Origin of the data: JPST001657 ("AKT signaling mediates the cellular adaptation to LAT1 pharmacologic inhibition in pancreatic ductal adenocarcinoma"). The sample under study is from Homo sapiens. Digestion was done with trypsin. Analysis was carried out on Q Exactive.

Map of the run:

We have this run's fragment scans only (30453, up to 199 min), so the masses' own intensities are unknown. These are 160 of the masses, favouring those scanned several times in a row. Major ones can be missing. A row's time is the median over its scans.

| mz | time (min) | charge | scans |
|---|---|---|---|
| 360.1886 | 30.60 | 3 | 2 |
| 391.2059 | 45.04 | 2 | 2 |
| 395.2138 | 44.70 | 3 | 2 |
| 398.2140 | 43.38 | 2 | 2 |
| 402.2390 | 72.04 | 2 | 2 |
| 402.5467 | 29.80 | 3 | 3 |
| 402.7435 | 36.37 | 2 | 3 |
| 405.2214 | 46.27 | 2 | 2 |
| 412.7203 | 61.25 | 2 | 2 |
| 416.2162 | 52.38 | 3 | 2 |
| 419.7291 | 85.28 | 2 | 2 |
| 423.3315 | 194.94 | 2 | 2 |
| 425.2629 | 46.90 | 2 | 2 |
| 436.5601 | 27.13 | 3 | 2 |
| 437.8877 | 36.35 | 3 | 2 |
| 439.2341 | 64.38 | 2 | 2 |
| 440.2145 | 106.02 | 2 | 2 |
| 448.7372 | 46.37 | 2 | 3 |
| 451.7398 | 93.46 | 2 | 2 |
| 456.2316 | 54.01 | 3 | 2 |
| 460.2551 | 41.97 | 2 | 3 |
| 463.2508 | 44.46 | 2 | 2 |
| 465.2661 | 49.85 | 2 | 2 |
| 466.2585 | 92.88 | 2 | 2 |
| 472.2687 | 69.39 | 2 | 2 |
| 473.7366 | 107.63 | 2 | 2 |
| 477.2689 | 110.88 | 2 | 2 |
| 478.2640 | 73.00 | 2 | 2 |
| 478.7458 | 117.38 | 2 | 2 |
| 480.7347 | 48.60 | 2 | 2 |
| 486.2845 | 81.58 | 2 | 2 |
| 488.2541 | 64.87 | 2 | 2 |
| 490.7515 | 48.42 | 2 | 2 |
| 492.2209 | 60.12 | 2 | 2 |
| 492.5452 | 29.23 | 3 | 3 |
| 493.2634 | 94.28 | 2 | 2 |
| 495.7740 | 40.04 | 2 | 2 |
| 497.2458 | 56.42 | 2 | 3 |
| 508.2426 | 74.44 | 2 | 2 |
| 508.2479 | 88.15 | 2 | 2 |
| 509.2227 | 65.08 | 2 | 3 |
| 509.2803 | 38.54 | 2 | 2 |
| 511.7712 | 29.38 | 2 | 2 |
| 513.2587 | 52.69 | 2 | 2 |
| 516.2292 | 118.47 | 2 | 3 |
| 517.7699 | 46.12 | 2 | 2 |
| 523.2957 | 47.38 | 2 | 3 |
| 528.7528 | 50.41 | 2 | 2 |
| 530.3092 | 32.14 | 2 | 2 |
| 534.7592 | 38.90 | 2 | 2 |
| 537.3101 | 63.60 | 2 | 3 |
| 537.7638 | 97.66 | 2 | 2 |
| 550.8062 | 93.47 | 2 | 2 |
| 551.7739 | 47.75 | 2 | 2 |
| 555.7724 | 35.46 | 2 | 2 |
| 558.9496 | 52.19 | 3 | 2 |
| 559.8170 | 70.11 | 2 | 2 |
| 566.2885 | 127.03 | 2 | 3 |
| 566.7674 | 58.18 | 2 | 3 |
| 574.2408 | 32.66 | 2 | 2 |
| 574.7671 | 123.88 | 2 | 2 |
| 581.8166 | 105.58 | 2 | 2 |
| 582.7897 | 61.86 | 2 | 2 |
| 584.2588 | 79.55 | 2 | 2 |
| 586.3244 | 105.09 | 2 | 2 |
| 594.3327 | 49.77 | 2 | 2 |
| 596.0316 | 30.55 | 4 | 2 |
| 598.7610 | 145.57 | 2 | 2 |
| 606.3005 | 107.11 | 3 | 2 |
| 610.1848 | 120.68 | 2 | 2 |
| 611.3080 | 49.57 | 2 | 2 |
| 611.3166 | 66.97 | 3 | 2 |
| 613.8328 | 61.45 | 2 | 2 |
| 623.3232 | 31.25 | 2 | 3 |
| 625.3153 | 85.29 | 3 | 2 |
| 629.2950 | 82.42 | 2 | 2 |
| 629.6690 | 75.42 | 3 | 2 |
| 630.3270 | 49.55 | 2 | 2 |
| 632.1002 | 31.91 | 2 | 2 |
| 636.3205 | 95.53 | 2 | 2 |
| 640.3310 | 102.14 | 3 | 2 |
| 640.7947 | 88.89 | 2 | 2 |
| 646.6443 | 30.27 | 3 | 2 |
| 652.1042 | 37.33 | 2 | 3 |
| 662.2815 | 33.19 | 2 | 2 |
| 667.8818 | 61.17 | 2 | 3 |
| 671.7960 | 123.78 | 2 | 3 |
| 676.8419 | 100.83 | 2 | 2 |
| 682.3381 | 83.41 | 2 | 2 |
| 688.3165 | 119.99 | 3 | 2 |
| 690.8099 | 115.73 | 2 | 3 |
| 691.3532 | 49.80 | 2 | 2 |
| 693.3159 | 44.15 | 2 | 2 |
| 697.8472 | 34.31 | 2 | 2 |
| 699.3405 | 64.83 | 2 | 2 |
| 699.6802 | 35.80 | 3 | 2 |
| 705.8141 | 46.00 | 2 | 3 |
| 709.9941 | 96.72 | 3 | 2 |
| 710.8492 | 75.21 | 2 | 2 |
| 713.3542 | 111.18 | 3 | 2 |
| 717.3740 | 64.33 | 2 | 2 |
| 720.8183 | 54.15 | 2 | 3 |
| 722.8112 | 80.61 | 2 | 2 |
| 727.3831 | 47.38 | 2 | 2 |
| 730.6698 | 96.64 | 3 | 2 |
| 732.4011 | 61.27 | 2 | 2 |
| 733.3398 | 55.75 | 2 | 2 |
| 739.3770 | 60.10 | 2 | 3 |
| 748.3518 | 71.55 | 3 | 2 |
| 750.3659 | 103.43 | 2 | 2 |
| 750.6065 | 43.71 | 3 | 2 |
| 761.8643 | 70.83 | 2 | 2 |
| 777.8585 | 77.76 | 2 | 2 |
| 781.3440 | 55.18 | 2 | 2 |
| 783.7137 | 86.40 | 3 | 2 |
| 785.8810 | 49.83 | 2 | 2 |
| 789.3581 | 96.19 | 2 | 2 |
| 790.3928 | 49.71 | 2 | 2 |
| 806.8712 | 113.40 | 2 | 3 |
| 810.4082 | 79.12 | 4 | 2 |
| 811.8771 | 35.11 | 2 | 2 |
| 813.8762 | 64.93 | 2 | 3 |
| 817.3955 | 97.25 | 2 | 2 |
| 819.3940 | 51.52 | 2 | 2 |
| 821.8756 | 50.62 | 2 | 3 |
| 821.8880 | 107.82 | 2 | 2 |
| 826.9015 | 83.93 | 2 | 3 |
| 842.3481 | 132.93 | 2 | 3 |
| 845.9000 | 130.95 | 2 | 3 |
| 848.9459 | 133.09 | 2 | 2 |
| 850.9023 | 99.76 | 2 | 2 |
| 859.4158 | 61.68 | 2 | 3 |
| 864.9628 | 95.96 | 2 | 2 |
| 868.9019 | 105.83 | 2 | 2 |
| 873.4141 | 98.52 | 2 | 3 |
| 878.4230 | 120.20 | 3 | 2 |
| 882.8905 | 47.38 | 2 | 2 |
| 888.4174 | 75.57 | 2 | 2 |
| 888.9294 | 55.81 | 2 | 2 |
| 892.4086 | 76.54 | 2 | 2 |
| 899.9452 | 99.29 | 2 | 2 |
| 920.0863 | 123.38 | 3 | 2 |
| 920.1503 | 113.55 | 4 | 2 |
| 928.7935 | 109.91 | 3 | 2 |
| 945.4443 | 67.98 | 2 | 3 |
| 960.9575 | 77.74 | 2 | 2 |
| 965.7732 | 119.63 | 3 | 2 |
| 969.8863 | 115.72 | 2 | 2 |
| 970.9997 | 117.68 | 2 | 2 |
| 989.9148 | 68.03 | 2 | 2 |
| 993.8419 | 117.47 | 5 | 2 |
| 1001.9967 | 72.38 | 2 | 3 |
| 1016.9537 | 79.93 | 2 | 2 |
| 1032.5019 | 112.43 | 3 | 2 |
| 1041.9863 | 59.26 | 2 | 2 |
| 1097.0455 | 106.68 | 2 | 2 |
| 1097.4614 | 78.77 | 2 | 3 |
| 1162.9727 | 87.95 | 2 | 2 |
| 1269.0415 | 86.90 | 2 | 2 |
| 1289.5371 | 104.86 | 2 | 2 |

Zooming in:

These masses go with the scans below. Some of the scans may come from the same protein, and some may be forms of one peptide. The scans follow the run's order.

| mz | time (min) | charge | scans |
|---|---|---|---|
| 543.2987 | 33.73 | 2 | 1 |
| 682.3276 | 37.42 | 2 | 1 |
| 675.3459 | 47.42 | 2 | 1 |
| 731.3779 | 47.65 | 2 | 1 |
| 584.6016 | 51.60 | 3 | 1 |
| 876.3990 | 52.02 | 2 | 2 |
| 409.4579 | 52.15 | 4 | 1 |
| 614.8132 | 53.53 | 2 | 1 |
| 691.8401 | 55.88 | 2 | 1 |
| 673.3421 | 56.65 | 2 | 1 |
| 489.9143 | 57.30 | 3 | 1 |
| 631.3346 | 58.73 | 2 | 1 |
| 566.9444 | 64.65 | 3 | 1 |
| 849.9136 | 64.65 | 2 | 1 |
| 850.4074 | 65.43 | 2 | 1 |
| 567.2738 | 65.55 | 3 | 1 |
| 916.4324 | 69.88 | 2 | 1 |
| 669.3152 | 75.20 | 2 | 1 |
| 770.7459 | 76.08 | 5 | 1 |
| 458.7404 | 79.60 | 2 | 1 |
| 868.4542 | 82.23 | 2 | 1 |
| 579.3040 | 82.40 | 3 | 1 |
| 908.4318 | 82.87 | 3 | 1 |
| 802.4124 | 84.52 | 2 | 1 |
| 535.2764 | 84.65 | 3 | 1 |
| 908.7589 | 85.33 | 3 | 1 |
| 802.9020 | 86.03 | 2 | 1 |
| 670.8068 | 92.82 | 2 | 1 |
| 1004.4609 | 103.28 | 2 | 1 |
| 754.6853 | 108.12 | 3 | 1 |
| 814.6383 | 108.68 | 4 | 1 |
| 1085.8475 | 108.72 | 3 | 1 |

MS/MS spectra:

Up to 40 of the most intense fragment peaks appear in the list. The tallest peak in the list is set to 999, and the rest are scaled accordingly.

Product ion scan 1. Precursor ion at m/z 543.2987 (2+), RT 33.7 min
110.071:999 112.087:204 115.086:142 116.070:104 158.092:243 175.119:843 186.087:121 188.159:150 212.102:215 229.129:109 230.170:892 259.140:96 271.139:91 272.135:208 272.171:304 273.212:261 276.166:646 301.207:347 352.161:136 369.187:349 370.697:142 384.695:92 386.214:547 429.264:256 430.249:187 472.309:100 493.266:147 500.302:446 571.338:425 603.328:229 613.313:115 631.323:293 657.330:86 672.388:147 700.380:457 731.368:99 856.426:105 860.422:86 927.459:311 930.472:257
Likeliest peptide: [TMT6plex]-AQAAEPNR
Confidence: very high
From: TAF6-like RNA polymerase II p300/CBP-associated factor-associated factor 65 kDa subunit 6L (TAF6L, Q9Y6J9)
Fragment matches: y1 +R = 175.119; y3 +PN = 386.214; y6 +AAE = 657.330; b1 +[TMT6plex]-A = 301.207; b2 +Q = 429.264; b3 +A = 500.302; b4 +A = 571.338; b5 +E = 700.380; y1-NH3 = 158.092; y2-NH3 = 272.135; y3-NH3 = 369.187; a1 = 273.212; a3 = 472.309; a5 = 672.388; internal PN = 212.102; internal QAA = 271.139; R-NH3 immonium = 112.087; whole tag = 230.170

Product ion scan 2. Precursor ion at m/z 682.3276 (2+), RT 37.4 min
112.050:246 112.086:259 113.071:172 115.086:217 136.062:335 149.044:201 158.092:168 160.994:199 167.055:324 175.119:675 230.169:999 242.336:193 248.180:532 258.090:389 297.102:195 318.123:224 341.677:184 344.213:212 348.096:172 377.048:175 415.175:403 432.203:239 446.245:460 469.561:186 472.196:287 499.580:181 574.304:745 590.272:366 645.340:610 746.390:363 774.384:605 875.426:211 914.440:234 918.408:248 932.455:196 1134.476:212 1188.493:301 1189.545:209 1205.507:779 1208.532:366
Likeliest peptide: [TMT6plex]-SEQAETGPC[Carbamidomethyl]R
Confidence: very high
From: Amyloid-beta precursor protein (APP, P05067)
Fragment matches: y1 +R = 175.119; y3 +PC[Carbamidomethyl] = 432.203; y5 +TG = 590.272; y8 +QAE = 918.408; b2 +[TMT6plex]-SE = 446.245; b3 +Q = 574.304; b4 +A = 645.340; b5 +E = 774.384; b6 +T = 875.426; b7 +G = 932.455; b9 +PC[Carbamidomethyl] = 1189.545; y1-NH3 = 158.092; y2-NH3 = 318.123; y3-NH3 = 415.175; y4-NH3 = 472.196; b7-H2O = 914.440; a5 = 746.390; internal PC[Carbamidomethyl] = 258.090; R-NH3 immonium = 112.086; whole tag = 230.169

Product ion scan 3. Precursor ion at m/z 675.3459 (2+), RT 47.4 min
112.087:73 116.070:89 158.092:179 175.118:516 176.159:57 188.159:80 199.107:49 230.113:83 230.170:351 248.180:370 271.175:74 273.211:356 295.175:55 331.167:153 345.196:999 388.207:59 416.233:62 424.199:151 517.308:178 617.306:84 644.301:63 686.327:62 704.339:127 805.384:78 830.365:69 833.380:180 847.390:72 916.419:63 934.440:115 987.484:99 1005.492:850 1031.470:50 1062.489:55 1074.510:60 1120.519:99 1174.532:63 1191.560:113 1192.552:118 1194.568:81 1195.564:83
Likeliest peptide: [TMT6plex]-N[Deamidated]AGSGSETQLR
Confidence: very high
From: Nucleolar MIF4G domain-containing protein 1 (NOM1, Q5C9Z4)
Fragment matches: y1 +R = 175.118; y4 +TQL = 517.308; y10 = 1005.492; b1 +[TMT6plex]-N[Deamidated] = 345.196; b2 +A = 416.233; b5 +GSG = 617.306; b6 +S = 704.339; b7 +E = 833.380; b9 +TQ = 1062.489; y1-NH3 = 158.092; y2-NH3 = 271.175; y10-H2O = 987.484; b6-H2O = 686.327; b8-H2O = 916.419; a7 = 805.384; internal TQ = 230.113; R-NH3 immonium = 112.087; whole tag = 230.170

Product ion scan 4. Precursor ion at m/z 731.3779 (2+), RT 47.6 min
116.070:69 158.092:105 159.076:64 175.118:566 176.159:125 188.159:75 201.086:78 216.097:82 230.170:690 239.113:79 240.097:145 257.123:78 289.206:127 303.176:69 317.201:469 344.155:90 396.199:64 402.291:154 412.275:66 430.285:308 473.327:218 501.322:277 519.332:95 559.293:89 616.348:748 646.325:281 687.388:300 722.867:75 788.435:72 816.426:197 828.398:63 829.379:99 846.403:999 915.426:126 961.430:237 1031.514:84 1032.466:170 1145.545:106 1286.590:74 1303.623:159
Likeliest peptide: [TMT6plex]-SLAN[Deamidated]AESQQQR
Confidence: very high
From: GPN-loop GTPase 1 (GPN1, Q9HCN4)
Fragment matches: y1 +R = 175.118; y2 +Q = 303.176; y4 +QQ = 559.293; y5 +S = 646.325; y7 +AE = 846.403; y8 +N[Deamidated] = 961.430; y9 +A = 1032.466; y10 +L = 1145.545; b1 +[TMT6plex]-S = 317.201; b2 +L = 430.285; b3 +A = 501.322; b4 +N[Deamidated] = 616.348; b5 +A = 687.388; b6 +E = 816.426; b8 +SQ = 1031.514; y1-NH3 = 158.092; y7-H2O = 828.398; y7-NH3 = 829.379; b2-H2O = 412.275; a1 = 289.206; a2 = 402.291; a3 = 473.327; a6 = 788.435; precursor-NH3++ = 722.867; internal AE = 201.086; internal SQ = 216.097; internal QQ = 257.123; internal SQQ = 344.155; whole tag = 230.170

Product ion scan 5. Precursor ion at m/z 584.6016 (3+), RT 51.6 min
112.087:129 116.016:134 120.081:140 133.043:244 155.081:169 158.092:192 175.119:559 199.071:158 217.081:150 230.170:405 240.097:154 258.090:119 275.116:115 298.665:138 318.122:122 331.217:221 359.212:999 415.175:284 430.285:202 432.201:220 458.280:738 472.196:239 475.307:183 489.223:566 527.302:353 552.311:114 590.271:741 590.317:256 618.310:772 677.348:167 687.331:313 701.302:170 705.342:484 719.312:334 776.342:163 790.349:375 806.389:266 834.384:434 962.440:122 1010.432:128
Against scan 2, this peptide measures about 388.14 Da heavier. Shared peaks include scan 2's y1, y3 and y5. Moved by the same mass: that scan's b2 to 834.384 (b5 here), b3 to 962.440 (b6 here).
Likeliest peptide: [TMT6plex]-EVC[Carbamidomethyl]SEQAETGPC[Carbamidomethyl]R
Confidence: very high
From: Amyloid-beta precursor protein (APP, P05067)
Fragment matches: y1 +R = 175.119; y3 +PC[Carbamidomethyl] = 432.201; y4 +G = 489.223; y5 +T = 590.271; y6 +E = 719.312; y7 +A = 790.349; b1 +[TMT6plex]-E = 359.212; b2 +V = 458.280; b3 +C[Carbamidomethyl] = 618.310; b4 +S = 705.342; b5 +E = 834.384; b6 +Q = 962.440; y1-NH3 = 158.092; y2-NH3 = 318.122; y3-NH3 = 415.175; y4-NH3 = 472.196; y6-H2O = 701.302; b4-H2O = 687.331; a1 = 331.217; a2 = 430.285; a3 = 590.317; a4 = 677.348; a5 = 806.389; internal GP = 155.081; internal SE-H2O = 199.071; internal SE = 217.081; internal PC[Carbamidomethyl] = 258.090; R-NH3 immonium = 112.087; C(cam) immonium = 133.043; whole tag = 230.170

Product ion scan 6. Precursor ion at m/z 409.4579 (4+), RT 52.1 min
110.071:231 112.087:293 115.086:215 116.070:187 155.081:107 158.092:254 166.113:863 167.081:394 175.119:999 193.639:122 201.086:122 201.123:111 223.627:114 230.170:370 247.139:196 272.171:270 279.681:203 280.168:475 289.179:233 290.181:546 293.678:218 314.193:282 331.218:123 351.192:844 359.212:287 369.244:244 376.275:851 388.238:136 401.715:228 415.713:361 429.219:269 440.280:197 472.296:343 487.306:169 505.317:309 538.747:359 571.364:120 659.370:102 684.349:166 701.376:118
Likeliest peptide: [TMT6plex]-RAEDEMDLDRR
Confidence: very high
From: Adenine DNA glycosylase (MUTYH, Q9UIF7)
Fragment matches: y1 +R = 175.119; y2 +R = 331.218; y2++ = 166.113; y3++ +D = 223.627; y4++ +L = 280.168; b1++ +[TMT6plex]-R = 193.639; b3++ +AE = 293.678; b4 +D = 701.376; b4++ = 351.192; b5++ +E = 415.713; b7++ +MD = 538.747; y1-NH3 = 158.092; y2-NH3 = 314.193; y3-NH3 = 429.219; b2-NH3 = 440.280; b4-NH3 = 684.349; internal AE = 201.086; R-NH3 immonium = 112.087; whole tag = 230.170

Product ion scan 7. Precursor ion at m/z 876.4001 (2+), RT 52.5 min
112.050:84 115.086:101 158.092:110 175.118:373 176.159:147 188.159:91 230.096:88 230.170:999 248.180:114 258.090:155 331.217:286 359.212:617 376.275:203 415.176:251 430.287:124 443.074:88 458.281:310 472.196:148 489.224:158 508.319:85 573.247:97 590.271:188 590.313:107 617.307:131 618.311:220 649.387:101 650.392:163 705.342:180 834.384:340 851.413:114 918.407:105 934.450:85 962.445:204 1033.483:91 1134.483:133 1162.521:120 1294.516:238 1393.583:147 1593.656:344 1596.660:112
The same neutral mass as scan 5, in a different charge state. Recurring here: scan 5's b2, b3, b4, b5, b6, y1, y4 and y5.
Likeliest peptide: [TMT6plex]-EVC[Carbamidomethyl]SEQAETGPC[Carbamidomethyl]R
Confidence: very high
From: Amyloid-beta precursor protein (APP, P05067)
Fragment matches: y1 +R = 175.118; y4 +GPC[Carbamidomethyl] = 489.224; y5 +T = 590.271; y8 +QAE = 918.407; y10 +SE = 1134.483; y11 +C[Carbamidomethyl] = 1294.516; y12 +V = 1393.583; b1 +[TMT6plex]-E = 359.212; b2 +V = 458.281; b3 +C[Carbamidomethyl] = 618.311; b4 +S = 705.342; b5 +E = 834.384; b6 +Q = 962.445; b7 +A = 1033.483; b8 +E = 1162.521; y1-NH3 = 158.092; y3-NH3 = 415.176; y4-NH3 = 472.196; y5-NH3 = 573.247; a1 = 331.217; a2 = 430.287; a3 = 590.313; a6 = 934.450; internal PC[Carbamidomethyl]-CO = 230.096; internal PC[Carbamidomethyl] = 258.090; whole tag = 230.170

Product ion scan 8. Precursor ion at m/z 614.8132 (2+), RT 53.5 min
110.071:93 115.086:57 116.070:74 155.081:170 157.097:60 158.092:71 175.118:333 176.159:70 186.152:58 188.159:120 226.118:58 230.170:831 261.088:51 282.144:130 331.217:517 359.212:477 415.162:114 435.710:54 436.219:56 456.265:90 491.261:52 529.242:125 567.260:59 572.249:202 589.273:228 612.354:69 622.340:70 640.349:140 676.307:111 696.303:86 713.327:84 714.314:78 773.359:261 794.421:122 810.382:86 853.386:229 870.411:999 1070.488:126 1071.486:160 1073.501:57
Likeliest peptide: [TMT6plex]-EPPSPGMER
Confidence: very high
From: Ribosomal RNA processing protein 1 homolog A (RRP1, P56182)
Fragment matches: y1 +R = 175.118; y5 = 589.273; y6 +S = 676.307; y7 +P = 773.359; y8 +P = 870.411; y8++ = 435.710; b1 +[TMT6plex]-E = 359.212; b2 +P = 456.265; b4 +PS = 640.349; b6 +PG = 794.421; y1-NH3 = 158.092; y5-NH3 = 572.249; y8-NH3 = 853.386; b4-H2O = 622.340; a1 = 331.217; a4 = 612.354; internal PG = 155.081; internal ME = 261.088; internal PPS = 282.144; internal PGME = 415.162; internal PPSPG = 436.219; internal PPSPGM = 567.260; whole tag = 230.170

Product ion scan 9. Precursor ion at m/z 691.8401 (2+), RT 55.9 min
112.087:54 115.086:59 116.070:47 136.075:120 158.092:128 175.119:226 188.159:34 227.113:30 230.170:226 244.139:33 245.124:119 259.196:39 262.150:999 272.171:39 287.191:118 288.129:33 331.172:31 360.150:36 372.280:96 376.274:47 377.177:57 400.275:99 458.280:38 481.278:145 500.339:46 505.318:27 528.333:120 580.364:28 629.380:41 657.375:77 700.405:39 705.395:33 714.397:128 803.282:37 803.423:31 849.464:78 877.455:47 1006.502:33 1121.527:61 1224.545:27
Likeliest peptide: [TMT6plex]-GLQEGYEN[Deamidated]SR
Confidence: very high
From: (E3-independent) E2 ubiquitin-conjugating enzyme (UBE2O, Q9C0C9)
Fragment matches: y1 +R = 175.119; y2 +S = 262.150; y3 +N[Deamidated] = 377.177; b1 +[TMT6plex]-G = 287.191; b2 +L = 400.275; b3 +Q = 528.333; b4 +E = 657.375; b5 +G = 714.397; b6 +Y = 877.455; b7 +E = 1006.502; b8 +N[Deamidated] = 1121.527; y1-NH3 = 158.092; y2-H2O = 244.139; y2-NH3 = 245.124; y3-NH3 = 360.150; a1 = 259.196; a2 = 372.280; a3 = 500.339; a4 = 629.380; a6 = 849.464; R-NH3 immonium = 112.087; Y immonium = 136.075; whole tag = 230.170

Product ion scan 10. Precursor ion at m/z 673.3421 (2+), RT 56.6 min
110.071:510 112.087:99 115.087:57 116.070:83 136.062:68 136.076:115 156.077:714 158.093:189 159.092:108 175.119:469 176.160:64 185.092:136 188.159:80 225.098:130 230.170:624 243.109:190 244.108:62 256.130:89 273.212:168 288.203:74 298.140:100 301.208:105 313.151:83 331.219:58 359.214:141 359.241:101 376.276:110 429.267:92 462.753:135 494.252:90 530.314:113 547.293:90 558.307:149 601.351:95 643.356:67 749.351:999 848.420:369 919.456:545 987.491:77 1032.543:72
Likeliest peptide: [TMT6plex]-ETSSDVALASH
Confidence: very high
From: DNA fragmentation factor subunit alpha (DFFA, O00273)
Fragment matches: y1 +H = 156.077; y2 +S = 243.109; b1 +[TMT6plex]-E = 359.214; b3 +TS = 547.293; b5 +SD = 749.351; b6 +V = 848.420; b7 +A = 919.456; b8 +L = 1032.543; y2-H2O = 225.098; a1 = 331.219; H immonium = 110.071; whole tag = 230.170

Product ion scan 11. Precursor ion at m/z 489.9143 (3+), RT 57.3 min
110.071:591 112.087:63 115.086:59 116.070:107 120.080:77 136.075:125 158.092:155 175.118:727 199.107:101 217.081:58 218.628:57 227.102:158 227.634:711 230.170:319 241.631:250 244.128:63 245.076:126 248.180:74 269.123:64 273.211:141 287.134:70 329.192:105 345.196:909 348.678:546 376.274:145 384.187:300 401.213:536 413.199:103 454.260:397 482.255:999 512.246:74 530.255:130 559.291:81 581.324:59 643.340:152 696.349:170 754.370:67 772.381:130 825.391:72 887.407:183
Likeliest peptide: [TMT6plex]-DHVDELEPER
Confidence: very high
From: Pericentrin (PCNT, O95613)
Fragment matches: y1 +R = 175.118; y3 +PE = 401.213; y4 +E = 530.255; y5 +L = 643.340; y6 +E = 772.381; y7 +D = 887.407; b1 +[TMT6plex]-D = 345.196; b2 +H = 482.255; b2++ = 241.631; b3 +V = 581.324; b4 +D = 696.349; b4++ = 348.678; b5 +E = 825.391; b5++ = 413.199; y1-NH3 = 158.092; y2-NH3 = 287.134; y3-NH3 = 384.187; y4-H2O = 512.246; y6-H2O = 754.370; a2 = 454.260; internal EP-CO = 199.107; internal DE-CO = 217.081; internal EP = 227.102; internal DE = 245.076; H immonium = 110.071; R-NH3 immonium = 112.087; whole tag = 230.170

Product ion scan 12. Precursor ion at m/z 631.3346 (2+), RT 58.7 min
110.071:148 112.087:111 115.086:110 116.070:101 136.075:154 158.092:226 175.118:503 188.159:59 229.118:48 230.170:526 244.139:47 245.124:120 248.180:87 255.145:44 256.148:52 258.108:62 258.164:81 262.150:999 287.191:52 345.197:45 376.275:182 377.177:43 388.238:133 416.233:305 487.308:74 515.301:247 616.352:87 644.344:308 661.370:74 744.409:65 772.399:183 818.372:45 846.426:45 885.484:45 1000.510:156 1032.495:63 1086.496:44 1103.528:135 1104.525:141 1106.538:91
Likeliest peptide: [TMT6plex]-GEVEQLDSR
Confidence: very high
From: Consortin (CNST, Q6PJW8)
Fragment matches: y1 +R = 175.118; y2 +S = 262.150; y3 +D = 377.177; y7 = 846.426; b1 +[TMT6plex]-G = 287.191; b2 +E = 416.233; b3 +V = 515.301; b4 +E = 644.344; b5 +Q = 772.399; b6 +L = 885.484; b7 +D = 1000.510; y1-NH3 = 158.092; y2-H2O = 244.139; y2-NH3 = 245.124; a2 = 388.238; a3 = 487.308; a4 = 616.352; a5 = 744.409; internal EV = 229.118; internal EQ = 258.108; R-NH3 immonium = 112.087; whole tag = 230.170

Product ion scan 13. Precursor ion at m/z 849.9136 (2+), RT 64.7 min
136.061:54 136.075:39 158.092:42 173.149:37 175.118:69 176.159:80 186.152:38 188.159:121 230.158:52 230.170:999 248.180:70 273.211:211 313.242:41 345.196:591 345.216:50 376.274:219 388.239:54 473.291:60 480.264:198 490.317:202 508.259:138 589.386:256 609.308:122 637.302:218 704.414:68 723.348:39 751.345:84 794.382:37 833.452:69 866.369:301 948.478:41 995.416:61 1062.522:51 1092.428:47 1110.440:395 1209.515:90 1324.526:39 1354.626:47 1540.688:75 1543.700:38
Likeliest peptide: [TMT6plex]-DYENDEDVNK[TMT6plex]
Confidence: very high
From: Trafficking protein particle complex subunit 3 (TRAPPC3, O43617)
Fragment matches: y1 +K[TMT6plex] = 376.274; y2 +N = 490.317; y3 +V = 589.386; y4 +D = 704.414; y5 +E = 833.452; y6 +D = 948.478; y7 +N = 1062.522; y9 +YE = 1354.626; b1 +[TMT6plex]-D = 345.196; b2 +Y = 508.259; b3 +E = 637.302; b4 +N = 751.345; b5 +D = 866.369; b6 +E = 995.416; b7 +D = 1110.440; b8 +V = 1209.515; y2-NH3 = 473.291; b7-H2O = 1092.428; a2 = 480.264; a3 = 609.308; a4 = 723.348; Y immonium = 136.075; whole tag = 230.170

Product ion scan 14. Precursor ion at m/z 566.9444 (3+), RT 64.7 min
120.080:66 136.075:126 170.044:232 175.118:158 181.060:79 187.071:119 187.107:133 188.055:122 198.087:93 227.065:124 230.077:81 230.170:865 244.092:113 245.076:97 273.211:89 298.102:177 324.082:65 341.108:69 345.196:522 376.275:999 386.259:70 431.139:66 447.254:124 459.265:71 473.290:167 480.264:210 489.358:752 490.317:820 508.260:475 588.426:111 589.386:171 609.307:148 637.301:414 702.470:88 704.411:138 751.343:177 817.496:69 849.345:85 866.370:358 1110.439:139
Same neutral mass as scan 13, at another charge and at about the same time. The peaks in common include that scan's b3, b4, b5, b7, y1, y2, y3 and y4.
Likeliest peptide: [TMT6plex]-DYENDEDVNK[TMT6plex]
Confidence: very high
From: Trafficking protein particle complex subunit 3 (TRAPPC3, O43617)
Fragment matches: y1 +K[TMT6plex] = 376.275; y2 +N = 490.317; y3 +V = 589.386; y4 +D = 704.411; b1 +[TMT6plex]-D = 345.196; b2 +Y = 508.260; b3 +E = 637.301; b4 +N = 751.343; b5 +D = 866.370; b7 +ED = 1110.439; y2-NH3 = 473.290; b5-NH3 = 849.345; a2 = 480.264; a3 = 609.307; internal DE-H2O = 227.065; internal ND = 230.077; internal EN = 244.092; internal DE = 245.076; Y immonium = 136.075; whole tag = 230.170

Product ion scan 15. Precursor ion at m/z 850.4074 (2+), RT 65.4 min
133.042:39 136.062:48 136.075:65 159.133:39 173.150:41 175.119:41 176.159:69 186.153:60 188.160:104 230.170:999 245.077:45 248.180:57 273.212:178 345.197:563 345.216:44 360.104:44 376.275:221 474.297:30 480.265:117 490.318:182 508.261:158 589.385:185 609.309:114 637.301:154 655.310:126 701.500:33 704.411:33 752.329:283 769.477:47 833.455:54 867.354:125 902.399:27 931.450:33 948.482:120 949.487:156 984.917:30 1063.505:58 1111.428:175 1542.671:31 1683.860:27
Relative to scan 13, this peptide measures about 0.99 Da heavier. Shared peaks include scan 13's b2, b3, y1, y2, y3, y4, y5 and y6. Shifted by that mass: scan 13's b4 to 752.329, b5 to 867.354, b7 to 1111.428, y7 to 1063.505.
Likeliest peptide: [TMT6plex]-DYEN[Deamidated]DEDVNK[TMT6plex]
Confidence: very high
From: Trafficking protein particle complex subunit 3 (TRAPPC3, O43617)
Fragment matches: y1 +K[TMT6plex] = 376.275; y2 +N = 490.318; y3 +V = 589.385; y4 +D = 704.411; y5 +E = 833.455; y6 +D = 948.482; y7 +N[Deamidated] = 1063.505; b1 +[TMT6plex]-D = 345.197; b2 +Y = 508.261; b3 +E = 637.301; b4 +N[Deamidated] = 752.329; b5 +D = 867.354; b7 +ED = 1111.428; y6-NH3 = 931.450; a2 = 480.265; a3 = 609.309; internal EN[Deamidated] = 245.077; internal EN[Deamidated]D = 360.104; Y immonium = 136.075; whole tag = 230.170

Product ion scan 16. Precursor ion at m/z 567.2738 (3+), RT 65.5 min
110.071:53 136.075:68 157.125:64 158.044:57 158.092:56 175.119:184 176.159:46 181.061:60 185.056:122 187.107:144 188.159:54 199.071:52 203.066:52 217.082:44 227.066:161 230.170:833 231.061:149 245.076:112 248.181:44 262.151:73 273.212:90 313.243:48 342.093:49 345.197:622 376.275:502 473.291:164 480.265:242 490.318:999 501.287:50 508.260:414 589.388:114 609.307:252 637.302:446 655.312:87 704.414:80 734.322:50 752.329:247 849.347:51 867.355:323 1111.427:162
Same neutral mass as scan 15, in a different charge state and at about the same time. Recurring here: scan 15's b3, b4, b5, b7, y1, y2, y3 and y4.
Likeliest peptide: [TMT6plex]-DYEN[Deamidated]DEDVNK[TMT6plex]
Confidence: very high
From: Trafficking protein particle complex subunit 3 (TRAPPC3, O43617)
Fragment matches: y1 +K[TMT6plex] = 376.275; y2 +N = 490.318; y3 +V = 589.388; y4 +D = 704.414; b1 +[TMT6plex]-D = 345.197; b2 +Y = 508.260; b3 +E = 637.302; b4 +N[Deamidated] = 752.329; b5 +D = 867.355; b7 +ED = 1111.427; y2-NH3 = 473.291; b4-H2O = 734.322; b5-H2O = 849.347; a2 = 480.265; a3 = 609.307; internal N[Deamidated]D-CO = 203.066; internal EN[Deamidated]-CO = 217.082; internal EN[Deamidated]-H2O = 227.066; internal N[Deamidated]D = 231.061; internal EN[Deamidated] = 245.076; Y immonium = 136.075; whole tag = 230.170

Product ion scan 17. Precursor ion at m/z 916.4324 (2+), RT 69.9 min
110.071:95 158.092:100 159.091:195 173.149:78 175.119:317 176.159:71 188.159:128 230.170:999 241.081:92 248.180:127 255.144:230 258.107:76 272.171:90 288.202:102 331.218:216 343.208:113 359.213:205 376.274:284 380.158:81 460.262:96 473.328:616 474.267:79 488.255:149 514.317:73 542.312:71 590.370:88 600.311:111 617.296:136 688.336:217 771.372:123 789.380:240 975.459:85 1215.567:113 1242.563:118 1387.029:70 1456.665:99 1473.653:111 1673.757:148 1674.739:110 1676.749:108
Likeliest peptide: [TMT6plex]-EEEATWQEQEAPR
Confidence: very high
From: [F-actin]-monooxygenase MICAL2 (MICAL2, O94851)
Fragment matches: y1 +R = 175.119; y2 +P = 272.171; y3 +A = 343.208; y5 +QE = 600.311; y10 = 1215.567; y12 +EE = 1473.653; b1 +[TMT6plex]-E = 359.213; b2 +E = 488.255; b3 +E = 617.296; b4 +A = 688.336; b5 +T = 789.380; b6 +W = 975.459; y1-NH3 = 158.092; y2-NH3 = 255.144; b5-H2O = 771.372; a1 = 331.218; a2 = 460.262; internal QE = 258.107; W immonium = 159.091; whole tag = 230.170

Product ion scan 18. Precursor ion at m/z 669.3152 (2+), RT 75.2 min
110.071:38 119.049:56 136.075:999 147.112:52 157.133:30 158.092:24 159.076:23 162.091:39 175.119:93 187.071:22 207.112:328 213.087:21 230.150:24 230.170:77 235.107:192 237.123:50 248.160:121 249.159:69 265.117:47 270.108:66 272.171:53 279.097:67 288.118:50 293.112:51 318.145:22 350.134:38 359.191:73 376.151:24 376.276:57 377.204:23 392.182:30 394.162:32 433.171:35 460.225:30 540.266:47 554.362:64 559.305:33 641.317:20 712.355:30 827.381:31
Likeliest peptide: none found

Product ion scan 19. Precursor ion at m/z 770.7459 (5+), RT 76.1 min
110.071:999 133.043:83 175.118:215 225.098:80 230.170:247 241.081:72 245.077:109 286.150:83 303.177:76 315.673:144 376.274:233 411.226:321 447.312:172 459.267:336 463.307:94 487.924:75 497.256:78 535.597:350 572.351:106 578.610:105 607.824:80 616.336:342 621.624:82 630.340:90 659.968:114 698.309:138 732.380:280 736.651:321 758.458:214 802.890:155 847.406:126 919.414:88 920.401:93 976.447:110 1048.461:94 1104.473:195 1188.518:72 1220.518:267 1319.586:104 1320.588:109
Likeliest peptide: [TMT6plex]-REDK[TMT6plex]EDEEDEEDDDVSHVDEEDC[Carbamidomethyl]LGVQR
Confidence: very high
From: Peroxisomal membrane protein PEX14 (PEX14, O75381)
Fragment matches: y1 +R = 175.118; y2 +Q = 303.177; y4 +GV = 459.267; y5 +L = 572.351; y6 +C[Carbamidomethyl] = 732.380; y7 +D = 847.406; y8 +E = 976.447; y10 +DE = 1220.518; y11 +V = 1319.586; b3 +[TMT6plex]-RED = 630.340; b3++ = 315.673; b6++ +K[TMT6plex]ED = 616.336; b6+++ = 411.226; b8+++ +EE = 497.256; b9++ +D = 802.890; b9+++ = 535.597; b10+++ +E = 578.610; b11+++ +E = 621.624; b12+++ +D = 659.968; b13+++ +D = 698.309; b14++ +D = 1104.473; b14+++ = 736.651; y2-NH3 = 286.150; b6-NH3++ = 607.824; b16-H2O++ = 1188.518; internal SH = 225.098; internal ED = 245.077; H immonium = 110.071; C(cam) immonium = 133.043; whole tag = 230.170; y11 isotope = 1320.588

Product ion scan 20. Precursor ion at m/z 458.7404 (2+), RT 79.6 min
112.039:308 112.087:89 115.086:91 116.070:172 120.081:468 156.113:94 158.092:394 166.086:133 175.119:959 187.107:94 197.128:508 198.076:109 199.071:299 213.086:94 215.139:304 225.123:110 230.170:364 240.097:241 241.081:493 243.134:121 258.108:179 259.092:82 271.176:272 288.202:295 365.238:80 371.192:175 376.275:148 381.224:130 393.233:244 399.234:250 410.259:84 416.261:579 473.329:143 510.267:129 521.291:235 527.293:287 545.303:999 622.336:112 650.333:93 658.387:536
Likeliest peptide: [Acetyl]-SELEQLR
Confidence: high
From: Pericentrin (PCNT, O95613) (or a close relative)
Fragment matches: y1 +R = 175.119; y2 +L = 288.202; y3 +Q = 416.261; y4 +E = 545.303; y5 +L = 658.387; b2 +[Acetyl]-SE = 259.092; y1-NH3 = 158.092; y2-NH3 = 271.176; y3-NH3 = 399.234; y4-H2O = 527.293; b2-H2O = 241.081; internal EL-CO = 215.139; internal EL-H2O = 225.123; internal EQ-H2O = 240.097; internal EL = 243.134; internal EQ = 258.108; internal LEQ = 371.192; R-NH3 immonium = 112.087

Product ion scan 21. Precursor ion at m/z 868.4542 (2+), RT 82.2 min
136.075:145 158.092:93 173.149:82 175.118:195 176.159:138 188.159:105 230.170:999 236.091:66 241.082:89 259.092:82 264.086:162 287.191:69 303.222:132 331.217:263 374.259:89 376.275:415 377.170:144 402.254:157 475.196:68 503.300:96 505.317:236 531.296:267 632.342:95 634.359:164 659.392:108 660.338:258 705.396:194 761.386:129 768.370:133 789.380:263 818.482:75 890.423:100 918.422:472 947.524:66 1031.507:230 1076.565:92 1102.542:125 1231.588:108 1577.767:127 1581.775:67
Likeliest peptide: [TMT6plex]-TAEEEELAEEK[TMT6plex]
Confidence: very high
From: Nucleolar protein 8 (NOL8, Q76FK4)
Fragment matches: y1 +K[TMT6plex] = 376.275; y2 +E = 505.317; y3 +E = 634.359; y4 +A = 705.396; y5 +L = 818.482; y6 +E = 947.524; y7 +E = 1076.565; b1 +[TMT6plex]-T = 331.217; b2 +A = 402.254; b3 +E = 531.296; b4 +E = 660.338; b5 +E = 789.380; b6 +E = 918.422; b7 +L = 1031.507; b8 +A = 1102.542; b9 +E = 1231.588; a1 = 303.222; a2 = 374.259; a3 = 503.300; a4 = 632.342; a5 = 761.386; a6 = 890.423; internal EE-H2O = 241.082; internal EE = 259.092; whole tag = 230.170

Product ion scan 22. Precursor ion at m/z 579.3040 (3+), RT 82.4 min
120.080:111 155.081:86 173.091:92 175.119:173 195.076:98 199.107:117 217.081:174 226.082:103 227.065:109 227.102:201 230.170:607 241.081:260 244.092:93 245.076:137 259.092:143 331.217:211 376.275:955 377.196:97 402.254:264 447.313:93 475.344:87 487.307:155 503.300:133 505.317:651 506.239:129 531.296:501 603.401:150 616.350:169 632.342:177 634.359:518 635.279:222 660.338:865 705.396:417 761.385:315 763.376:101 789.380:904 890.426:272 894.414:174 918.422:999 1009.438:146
The same neutral mass as scan 21, in a different charge state and at about the same time. Shared peaks include scan 21's b3, b4, b5, b6, y1, y2, y3 and y4.
Likeliest peptide: [TMT6plex]-TAEEEELAEEK[TMT6plex]
Confidence: very high
From: Nucleolar protein 8 (NOL8, Q76FK4)
Fragment matches: y1 +K[TMT6plex] = 376.275; y2 +E = 505.317; y3 +E = 634.359; y4 +A = 705.396; b1 +[TMT6plex]-T = 331.217; b2 +A = 402.254; b3 +E = 531.296; b4 +E = 660.338; b5 +E = 789.380; b6 +E = 918.422; y2-H2O = 487.307; y3-H2O = 616.350; a3 = 503.300; a4 = 632.342; a5 = 761.385; a6 = 890.426; internal EE-H2O = 241.081; internal EE = 259.092; whole tag = 230.170

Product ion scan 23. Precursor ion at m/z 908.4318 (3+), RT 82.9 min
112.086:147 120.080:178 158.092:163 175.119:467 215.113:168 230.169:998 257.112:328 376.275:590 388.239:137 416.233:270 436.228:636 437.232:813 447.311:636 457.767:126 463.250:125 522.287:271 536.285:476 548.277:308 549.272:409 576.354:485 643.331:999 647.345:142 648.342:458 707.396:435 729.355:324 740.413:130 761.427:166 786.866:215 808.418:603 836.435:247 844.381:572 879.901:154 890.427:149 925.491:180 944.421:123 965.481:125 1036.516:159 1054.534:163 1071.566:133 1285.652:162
Likeliest peptide: [TMT6plex]-LERENAEVDGDDDAEEMEAK[TMT6plex]
Confidence: very high
From: Eukaryotic translation initiation factor 2 subunit 1 (EIF2S1, P05198)
Fragment matches: y1 +K[TMT6plex] = 376.275; y2 +A = 447.311; y3 +E = 576.354; y4 +M = 707.396; y5 +E = 836.435; y6 +E = 965.481; y7 +A = 1036.516; b7 = 1071.566; b7++ = 536.285; b9 +VD = 1285.652; b9++ = 643.331; b11++ +GD = 729.355; b12++ +D = 786.866; b13++ +D = 844.381; b14++ +A = 879.901; b15++ +E = 944.421; b4-NH3 = 740.413; b6-NH3 = 925.491; b6-NH3++ = 463.250; b7-NH3 = 1054.534; R-NH3 immonium = 112.086; whole tag = 230.169

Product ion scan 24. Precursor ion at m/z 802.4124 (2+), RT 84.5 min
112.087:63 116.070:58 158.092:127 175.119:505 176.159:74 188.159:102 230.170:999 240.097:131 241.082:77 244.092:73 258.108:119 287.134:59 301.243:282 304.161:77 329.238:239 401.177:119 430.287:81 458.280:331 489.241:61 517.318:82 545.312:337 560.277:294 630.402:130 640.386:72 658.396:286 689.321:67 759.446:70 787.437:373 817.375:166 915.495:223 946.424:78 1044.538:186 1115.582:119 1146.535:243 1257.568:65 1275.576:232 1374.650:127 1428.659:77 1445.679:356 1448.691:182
Likeliest peptide: [TMT6plex]-VESLEQEAANER
Confidence: very high
From: Amyloid-beta precursor protein (APP, P05067)
Fragment matches: y1 +R = 175.119; y2 +E = 304.161; y4 +AN = 489.241; y5 +A = 560.277; y6 +E = 689.321; y7 +Q = 817.375; y8 +E = 946.424; y10 +SL = 1146.535; y11 +E = 1275.576; b1 +[TMT6plex]-V = 329.238; b2 +E = 458.280; b3 +S = 545.312; b4 +L = 658.396; b5 +E = 787.437; b6 +Q = 915.495; b7 +E = 1044.538; b8 +A = 1115.582; y1-NH3 = 158.092; y2-NH3 = 287.134; y3-NH3 = 401.177; y11-H2O = 1257.568; b4-H2O = 640.386; a1 = 301.243; a2 = 430.287; a3 = 517.318; a4 = 630.402; a5 = 759.446; internal EQ-H2O = 240.097; internal NE = 244.092; internal EQ = 258.108; R-NH3 immonium = 112.087; whole tag = 230.170

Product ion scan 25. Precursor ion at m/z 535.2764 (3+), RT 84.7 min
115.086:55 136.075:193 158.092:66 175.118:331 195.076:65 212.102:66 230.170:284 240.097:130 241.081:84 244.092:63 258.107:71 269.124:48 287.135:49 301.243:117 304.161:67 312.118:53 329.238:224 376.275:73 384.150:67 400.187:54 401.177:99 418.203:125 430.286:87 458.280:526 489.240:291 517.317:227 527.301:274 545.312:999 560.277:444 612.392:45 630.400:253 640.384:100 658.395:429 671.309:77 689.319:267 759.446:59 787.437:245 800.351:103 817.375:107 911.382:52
Same neutral mass as scan 24, in a different charge state and at about the same time. The peaks in common include that scan's b4, b5, y1, y2, y4, y5, y6 and y7.
Likeliest peptide: [TMT6plex]-VESLEQEAANER
Confidence: very high
From: Amyloid-beta precursor protein (APP, P05067)
Fragment matches: y1 +R = 175.118; y2 +E = 304.161; y3 +N = 418.203; y4 +A = 489.240; y5 +A = 560.277; y6 +E = 689.319; y7 +Q = 817.375; b1 +[TMT6plex]-V = 329.238; b2 +E = 458.280; b3 +S = 545.312; b4 +L = 658.395; b5 +E = 787.437; y1-NH3 = 158.092; y2-NH3 = 287.135; y3-NH3 = 401.177; y6-H2O = 671.309; y7-NH3 = 800.351; b3-H2O = 527.301; b4-H2O = 640.384; a1 = 301.243; a2 = 430.286; a3 = 517.317; a4 = 630.400; a5 = 759.446; internal EQ-H2O = 240.097; internal NE = 244.092; internal EQ = 258.107; whole tag = 230.170

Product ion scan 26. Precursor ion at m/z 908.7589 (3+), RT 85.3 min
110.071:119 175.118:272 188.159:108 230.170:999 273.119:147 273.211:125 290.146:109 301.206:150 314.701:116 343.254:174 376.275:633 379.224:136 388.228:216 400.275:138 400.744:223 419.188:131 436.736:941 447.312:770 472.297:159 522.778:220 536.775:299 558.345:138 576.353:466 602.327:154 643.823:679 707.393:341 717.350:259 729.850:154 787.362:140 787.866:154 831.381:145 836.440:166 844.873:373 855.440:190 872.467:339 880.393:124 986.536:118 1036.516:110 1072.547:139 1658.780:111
Compared with scan 23, this peptide measures about 0.98 Da heavier. Shared peaks include that scan's y1, y2, y3, y4, y5 and y7. Shifted by that mass, divided by the ion's charge: that scan's b7 to 1072.547, b7++ to 536.775, b9++ to 643.823, b11++ to 729.850, b12++ to 787.362.
Likeliest peptide: [TMT6plex]-LEREN[Deamidated]AEVDGDDDAEEMEAK[TMT6plex]
Confidence: very high
From: Eukaryotic translation initiation factor 2 subunit 1 (EIF2S1, P05198)
Fragment matches: y1 +K[TMT6plex] = 376.275; y2 +A = 447.312; y3 +E = 576.353; y4 +M = 707.393; y5 +E = 836.440; y7 +AE = 1036.516; b1 +[TMT6plex]-L = 343.254; b2 +E = 472.297; b3++ +R = 314.701; b4++ +E = 379.224; b5 +N[Deamidated] = 872.467; b5++ = 436.736; b7 +AE = 1072.547; b7++ = 536.775; b9++ +VD = 643.823; b11++ +GD = 729.850; b12++ +D = 787.362; b13++ +D = 844.873; b14++ +A = 880.393; y3-H2O = 558.345; b5-NH3 = 855.440; whole tag = 230.170; b12++ isotope = 787.866

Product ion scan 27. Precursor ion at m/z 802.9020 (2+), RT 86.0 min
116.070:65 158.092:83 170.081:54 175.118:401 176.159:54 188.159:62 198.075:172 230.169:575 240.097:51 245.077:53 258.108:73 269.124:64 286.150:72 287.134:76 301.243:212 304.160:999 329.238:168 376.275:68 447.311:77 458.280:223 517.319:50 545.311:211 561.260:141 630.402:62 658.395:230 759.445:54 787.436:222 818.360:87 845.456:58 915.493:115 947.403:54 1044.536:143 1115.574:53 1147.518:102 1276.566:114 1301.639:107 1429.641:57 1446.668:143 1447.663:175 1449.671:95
Against scan 24, the neutral mass is about 0.98 Da heavier. The peaks in common include that scan's b3, b4, b5, b6, b7, b8, y1 and y2. Moved by the same mass: that scan's y5 to 561.260, y7 to 818.360, y8 to 947.403, y10 to 1147.518, y11 to 1276.566.
Likeliest peptide: [TMT6plex]-VESLEQEAAN[Deamidated]ER
Confidence: very high
From: Amyloid-beta precursor protein (APP, P05067)
Fragment matches: y1 +R = 175.118; y2 +E = 304.160; y5 +AAN[Deamidated] = 561.260; y7 +QE = 818.360; y8 +E = 947.403; y10 +SL = 1147.518; y11 +E = 1276.566; b1 +[TMT6plex]-V = 329.238; b2 +E = 458.280; b3 +S = 545.311; b4 +L = 658.395; b5 +E = 787.436; b6 +Q = 915.493; b7 +E = 1044.536; b8 +A = 1115.574; b10 +AN[Deamidated] = 1301.639; y1-NH3 = 158.092; y2-H2O = 286.150; y2-NH3 = 287.134; a1 = 301.243; a3 = 517.319; a4 = 630.402; a5 = 759.445; internal EQ-H2O = 240.097; internal N[Deamidated]E = 245.077; internal EQ = 258.108; whole tag = 230.169

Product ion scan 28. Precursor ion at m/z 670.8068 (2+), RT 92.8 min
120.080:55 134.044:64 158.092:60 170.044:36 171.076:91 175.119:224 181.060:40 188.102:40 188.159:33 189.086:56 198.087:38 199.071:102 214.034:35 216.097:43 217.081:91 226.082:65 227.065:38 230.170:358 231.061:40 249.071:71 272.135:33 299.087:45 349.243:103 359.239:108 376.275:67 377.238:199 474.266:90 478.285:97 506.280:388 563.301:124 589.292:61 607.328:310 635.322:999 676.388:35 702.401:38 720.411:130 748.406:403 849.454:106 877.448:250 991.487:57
Likeliest peptide: [TMT6plex]-FEELENTDD
Confidence: very high
From: Mesoderm induction early response protein 1 (MIER1, Q8N108)
Fragment matches: y1 +D = 134.044; y2 +D = 249.071; b1 +[TMT6plex]-F = 377.238; b2 +E = 506.280; b3 +E = 635.322; b4 +L = 748.406; b5 +E = 877.448; b6 +N = 991.487; y2-H2O = 231.061; a1 = 349.243; a2 = 478.285; a3 = 607.328; a4 = 720.411; a5 = 849.454; internal NT-CO = 188.102; internal TD-CO = 189.086; internal NT-H2O = 198.087; internal TD-H2O = 199.071; internal NT = 216.097; internal TD = 217.081; F immonium = 120.080; whole tag = 230.170

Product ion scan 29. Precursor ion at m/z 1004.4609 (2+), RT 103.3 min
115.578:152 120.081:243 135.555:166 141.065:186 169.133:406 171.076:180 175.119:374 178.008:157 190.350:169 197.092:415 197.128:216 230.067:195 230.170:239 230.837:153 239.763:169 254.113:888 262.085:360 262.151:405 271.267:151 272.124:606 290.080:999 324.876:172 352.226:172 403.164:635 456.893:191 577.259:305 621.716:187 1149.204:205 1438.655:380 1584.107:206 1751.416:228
Likeliest peptide: [Acetyl]-ATGLGEPVYGLSEDEGESR
Confidence: low
From: E3 ubiquitin-protein ligase NEDD4-like (NEDD4L, Q96PU5), if the peptide is right
Fragment matches: y1 +R = 175.119; y2 +S = 262.151; y5 +EGE = 577.259; b3 +[Acetyl]-ATG = 272.124; b2-H2O = 197.092; b3-H2O = 254.113

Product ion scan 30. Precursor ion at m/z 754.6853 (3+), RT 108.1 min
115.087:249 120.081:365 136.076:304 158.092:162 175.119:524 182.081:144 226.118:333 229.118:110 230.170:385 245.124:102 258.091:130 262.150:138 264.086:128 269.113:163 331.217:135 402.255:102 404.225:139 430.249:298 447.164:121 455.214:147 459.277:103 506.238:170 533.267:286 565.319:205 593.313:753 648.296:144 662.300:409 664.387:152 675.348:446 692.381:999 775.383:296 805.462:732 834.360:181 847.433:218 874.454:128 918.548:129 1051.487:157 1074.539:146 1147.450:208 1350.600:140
Likeliest peptide: [TMT6plex]-AEYVLIVDS[Phospho]EGEDEAASR
Confidence: very high
From: Muscular LMNA-interacting protein (MLIP, Q5VWP3)
Fragment matches: y1 +R = 175.119; y2 +S = 262.150; y4 +AA = 404.225; y5 +E = 533.267; y6 +D = 648.296; y8 +GE = 834.360; b2 +[TMT6plex]-AE = 430.249; b3 +Y = 593.313; b4 +V = 692.381; b5 +L = 805.462; b6 +I = 918.548; y1-NH3 = 158.092; y2-NH3 = 245.124; y11-H3PO4 = 1147.450; a2 = 402.255; a3 = 565.319; a4 = 664.387; Y immonium = 136.076; whole tag = 230.170

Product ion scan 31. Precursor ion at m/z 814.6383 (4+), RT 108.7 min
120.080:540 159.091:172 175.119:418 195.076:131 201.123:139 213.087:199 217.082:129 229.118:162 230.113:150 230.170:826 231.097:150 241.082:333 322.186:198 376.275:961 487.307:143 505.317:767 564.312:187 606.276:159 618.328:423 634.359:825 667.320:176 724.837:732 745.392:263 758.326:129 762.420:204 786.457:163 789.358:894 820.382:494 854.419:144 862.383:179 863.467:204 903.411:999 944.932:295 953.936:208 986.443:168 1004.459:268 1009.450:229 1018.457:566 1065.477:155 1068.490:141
Likeliest peptide: [TMT6plex]-TATDSDERIDDEIDTEVEETQEEK[TMT6plex]
Confidence: very high
From: Zinc finger CCCH domain-containing protein 8 (ZC3H8, Q8N5P1)
Fragment matches: y1 +K[TMT6plex] = 376.275; y2 +E = 505.317; y3 +E = 634.359; y4 +Q = 762.420; y5 +T = 863.467; b4 = 618.328; b6 +SD = 820.382; b10++ = 667.320; b11++ +D = 724.837; b12++ +E = 789.358; b14++ +ID = 903.411; b15++ +T = 953.936; b16++ +E = 1018.457; y2-H2O = 487.307; y4-NH3 = 745.392; b15-H2O++ = 944.932; b16-H2O++ = 1009.450; internal ID-CO = 201.123; internal TE-H2O = 213.087; internal TD = 217.082; internal ID = 229.118; internal TQ = 230.113; internal TE = 231.097; whole tag = 230.170

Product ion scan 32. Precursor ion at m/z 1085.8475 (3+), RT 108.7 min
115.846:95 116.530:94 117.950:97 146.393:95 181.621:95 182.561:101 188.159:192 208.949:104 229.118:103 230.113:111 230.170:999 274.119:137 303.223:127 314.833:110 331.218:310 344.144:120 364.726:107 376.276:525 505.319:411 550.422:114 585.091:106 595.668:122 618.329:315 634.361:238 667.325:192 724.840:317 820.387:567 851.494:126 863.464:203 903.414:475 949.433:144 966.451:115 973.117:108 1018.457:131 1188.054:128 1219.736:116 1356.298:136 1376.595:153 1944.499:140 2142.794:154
Same neutral mass as scan 31, in a different charge state and at about the same time. Recurring here: scan 31's b10++, b11++, b14++, b16++, y1, y2, y3 and y5.
Likeliest peptide: [TMT6plex]-TATDSDERIDDEIDTEVEETQEEK[TMT6plex]
Confidence: very high
From: Zinc finger CCCH domain-containing protein 8 (ZC3H8, Q8N5P1)
Fragment matches: y1 +K[TMT6plex] = 376.276; y2 +E = 505.319; y3 +E = 634.361; y5 +TQ = 863.464; b1 +[TMT6plex]-T = 331.218; b4 +ATD = 618.329; b6 +SD = 820.387; b7 +E = 949.433; b10++ +RID = 667.325; b11++ +D = 724.840; b14++ +EID = 903.414; b16++ +TE = 1018.457; a1 = 303.223; internal ID = 229.118; internal TQ = 230.113; internal IDD = 344.144; whole tag = 230.170

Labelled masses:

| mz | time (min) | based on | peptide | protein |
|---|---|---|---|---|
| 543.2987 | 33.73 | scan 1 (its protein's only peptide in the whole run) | [TMT6plex]-AQAAEPNR | TAF6L (rests on one peptide) |
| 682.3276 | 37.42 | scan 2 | [TMT6plex]-SEQAETGPC[Carbamidomethyl]R | APP |
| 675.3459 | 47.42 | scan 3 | [TMT6plex]-N[Deamidated]AGSGSETQLR | NOM1 |
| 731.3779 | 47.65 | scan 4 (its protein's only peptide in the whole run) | [TMT6plex]-SLAN[Deamidated]AESQQQR | GPN1 (rests on one peptide) |
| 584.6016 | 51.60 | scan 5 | [TMT6plex]-EVC[Carbamidomethyl]SEQAETGPC[Carbamidomethyl]R | APP |
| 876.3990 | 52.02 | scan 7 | [TMT6plex]-EVC[Carbamidomethyl]SEQAETGPC[Carbamidomethyl]R | APP |
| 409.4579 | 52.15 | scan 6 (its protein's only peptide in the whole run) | [TMT6plex]-RAEDEMDLDRR | MUTYH (rests on one peptide) |
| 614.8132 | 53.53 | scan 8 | [TMT6plex]-EPPSPGMER | RRP1 |
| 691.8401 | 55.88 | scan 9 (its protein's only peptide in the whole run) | [TMT6plex]-GLQEGYEN[Deamidated]SR | UBE2O (rests on one peptide) |
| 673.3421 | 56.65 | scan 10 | [TMT6plex]-ETSSDVALASH | DFFA |
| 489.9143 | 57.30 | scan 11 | [TMT6plex]-DHVDELEPER | PCNT |
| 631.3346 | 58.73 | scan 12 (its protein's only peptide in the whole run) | [TMT6plex]-GEVEQLDSR | CNST (rests on one peptide) |
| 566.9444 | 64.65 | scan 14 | [TMT6plex]-DYENDEDVNK[TMT6plex] | TRAPPC3 |
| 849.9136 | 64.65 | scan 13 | [TMT6plex]-DYENDEDVNK[TMT6plex] | TRAPPC3 |
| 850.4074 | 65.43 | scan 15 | [TMT6plex]-DYEN[Deamidated]DEDVNK[TMT6plex] | TRAPPC3 |
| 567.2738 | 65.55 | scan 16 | [TMT6plex]-DYEN[Deamidated]DEDVNK[TMT6plex] | TRAPPC3 |
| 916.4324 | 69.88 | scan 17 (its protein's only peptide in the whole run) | [TMT6plex]-EEEATWQEQEAPR | MICAL2 (rests on one peptide) |
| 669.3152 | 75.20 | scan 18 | unlabelled | - |
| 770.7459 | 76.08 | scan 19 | [TMT6plex]-REDK[TMT6plex]EDEEDEEDDDVSHVDEEDC[Carbamidomethyl]LGVQR | PEX14 |
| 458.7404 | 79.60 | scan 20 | [Acetyl]-SELEQLR | PCNT (or a close relative) |
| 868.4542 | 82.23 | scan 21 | [TMT6plex]-TAEEEELAEEK[TMT6plex] | NOL8 |
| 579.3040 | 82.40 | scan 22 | [TMT6plex]-TAEEEELAEEK[TMT6plex] | NOL8 |
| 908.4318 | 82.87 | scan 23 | [TMT6plex]-LERENAEVDGDDDAEEMEAK[TMT6plex] | EIF2S1 |
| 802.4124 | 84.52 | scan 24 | [TMT6plex]-VESLEQEAANER | APP |
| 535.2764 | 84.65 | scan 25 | [TMT6plex]-VESLEQEAANER | APP |
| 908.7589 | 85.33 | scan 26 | [TMT6plex]-LEREN[Deamidated]AEVDGDDDAEEMEAK[TMT6plex] | EIF2S1 |
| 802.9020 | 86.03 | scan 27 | [TMT6plex]-VESLEQEAAN[Deamidated]ER | APP |
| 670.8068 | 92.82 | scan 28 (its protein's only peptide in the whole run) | [TMT6plex]-FEELENTDD | MIER1 (rests on one peptide) |
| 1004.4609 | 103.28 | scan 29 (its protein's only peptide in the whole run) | [Acetyl]-ATGLGEPVYGLSEDEGESR (uncertain) | NEDD4L, if the peptide is right (rests on one peptide) |
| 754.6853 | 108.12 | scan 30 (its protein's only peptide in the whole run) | [TMT6plex]-AEYVLIVDS[Phospho]EGEDEAASR | MLIP (rests on one peptide) |
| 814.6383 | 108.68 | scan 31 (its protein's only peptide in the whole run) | [TMT6plex]-TATDSDERIDDEIDTEVEETQEEK[TMT6plex] | ZC3H8 (rests on one peptide) |
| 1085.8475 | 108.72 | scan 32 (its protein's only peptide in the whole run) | [TMT6plex]-TATDSDERIDDEIDTEVEETQEEK[TMT6plex] | ZC3H8 (rests on one peptide) |

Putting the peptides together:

- Scans 2, 5, 7, 24, 25 and 27: 3 peptides of Amyloid-beta precursor protein (APP, P05067). These scans cover residues 289-301 and 439-450 of its 770 residues.
- Scans 11 and 20: 2 peptides of Pericentrin (PCNT, O95613). These scans cover residues 514-520 and 576-585 of its 3336 residues. 1 of the peptides could also come from a close relative.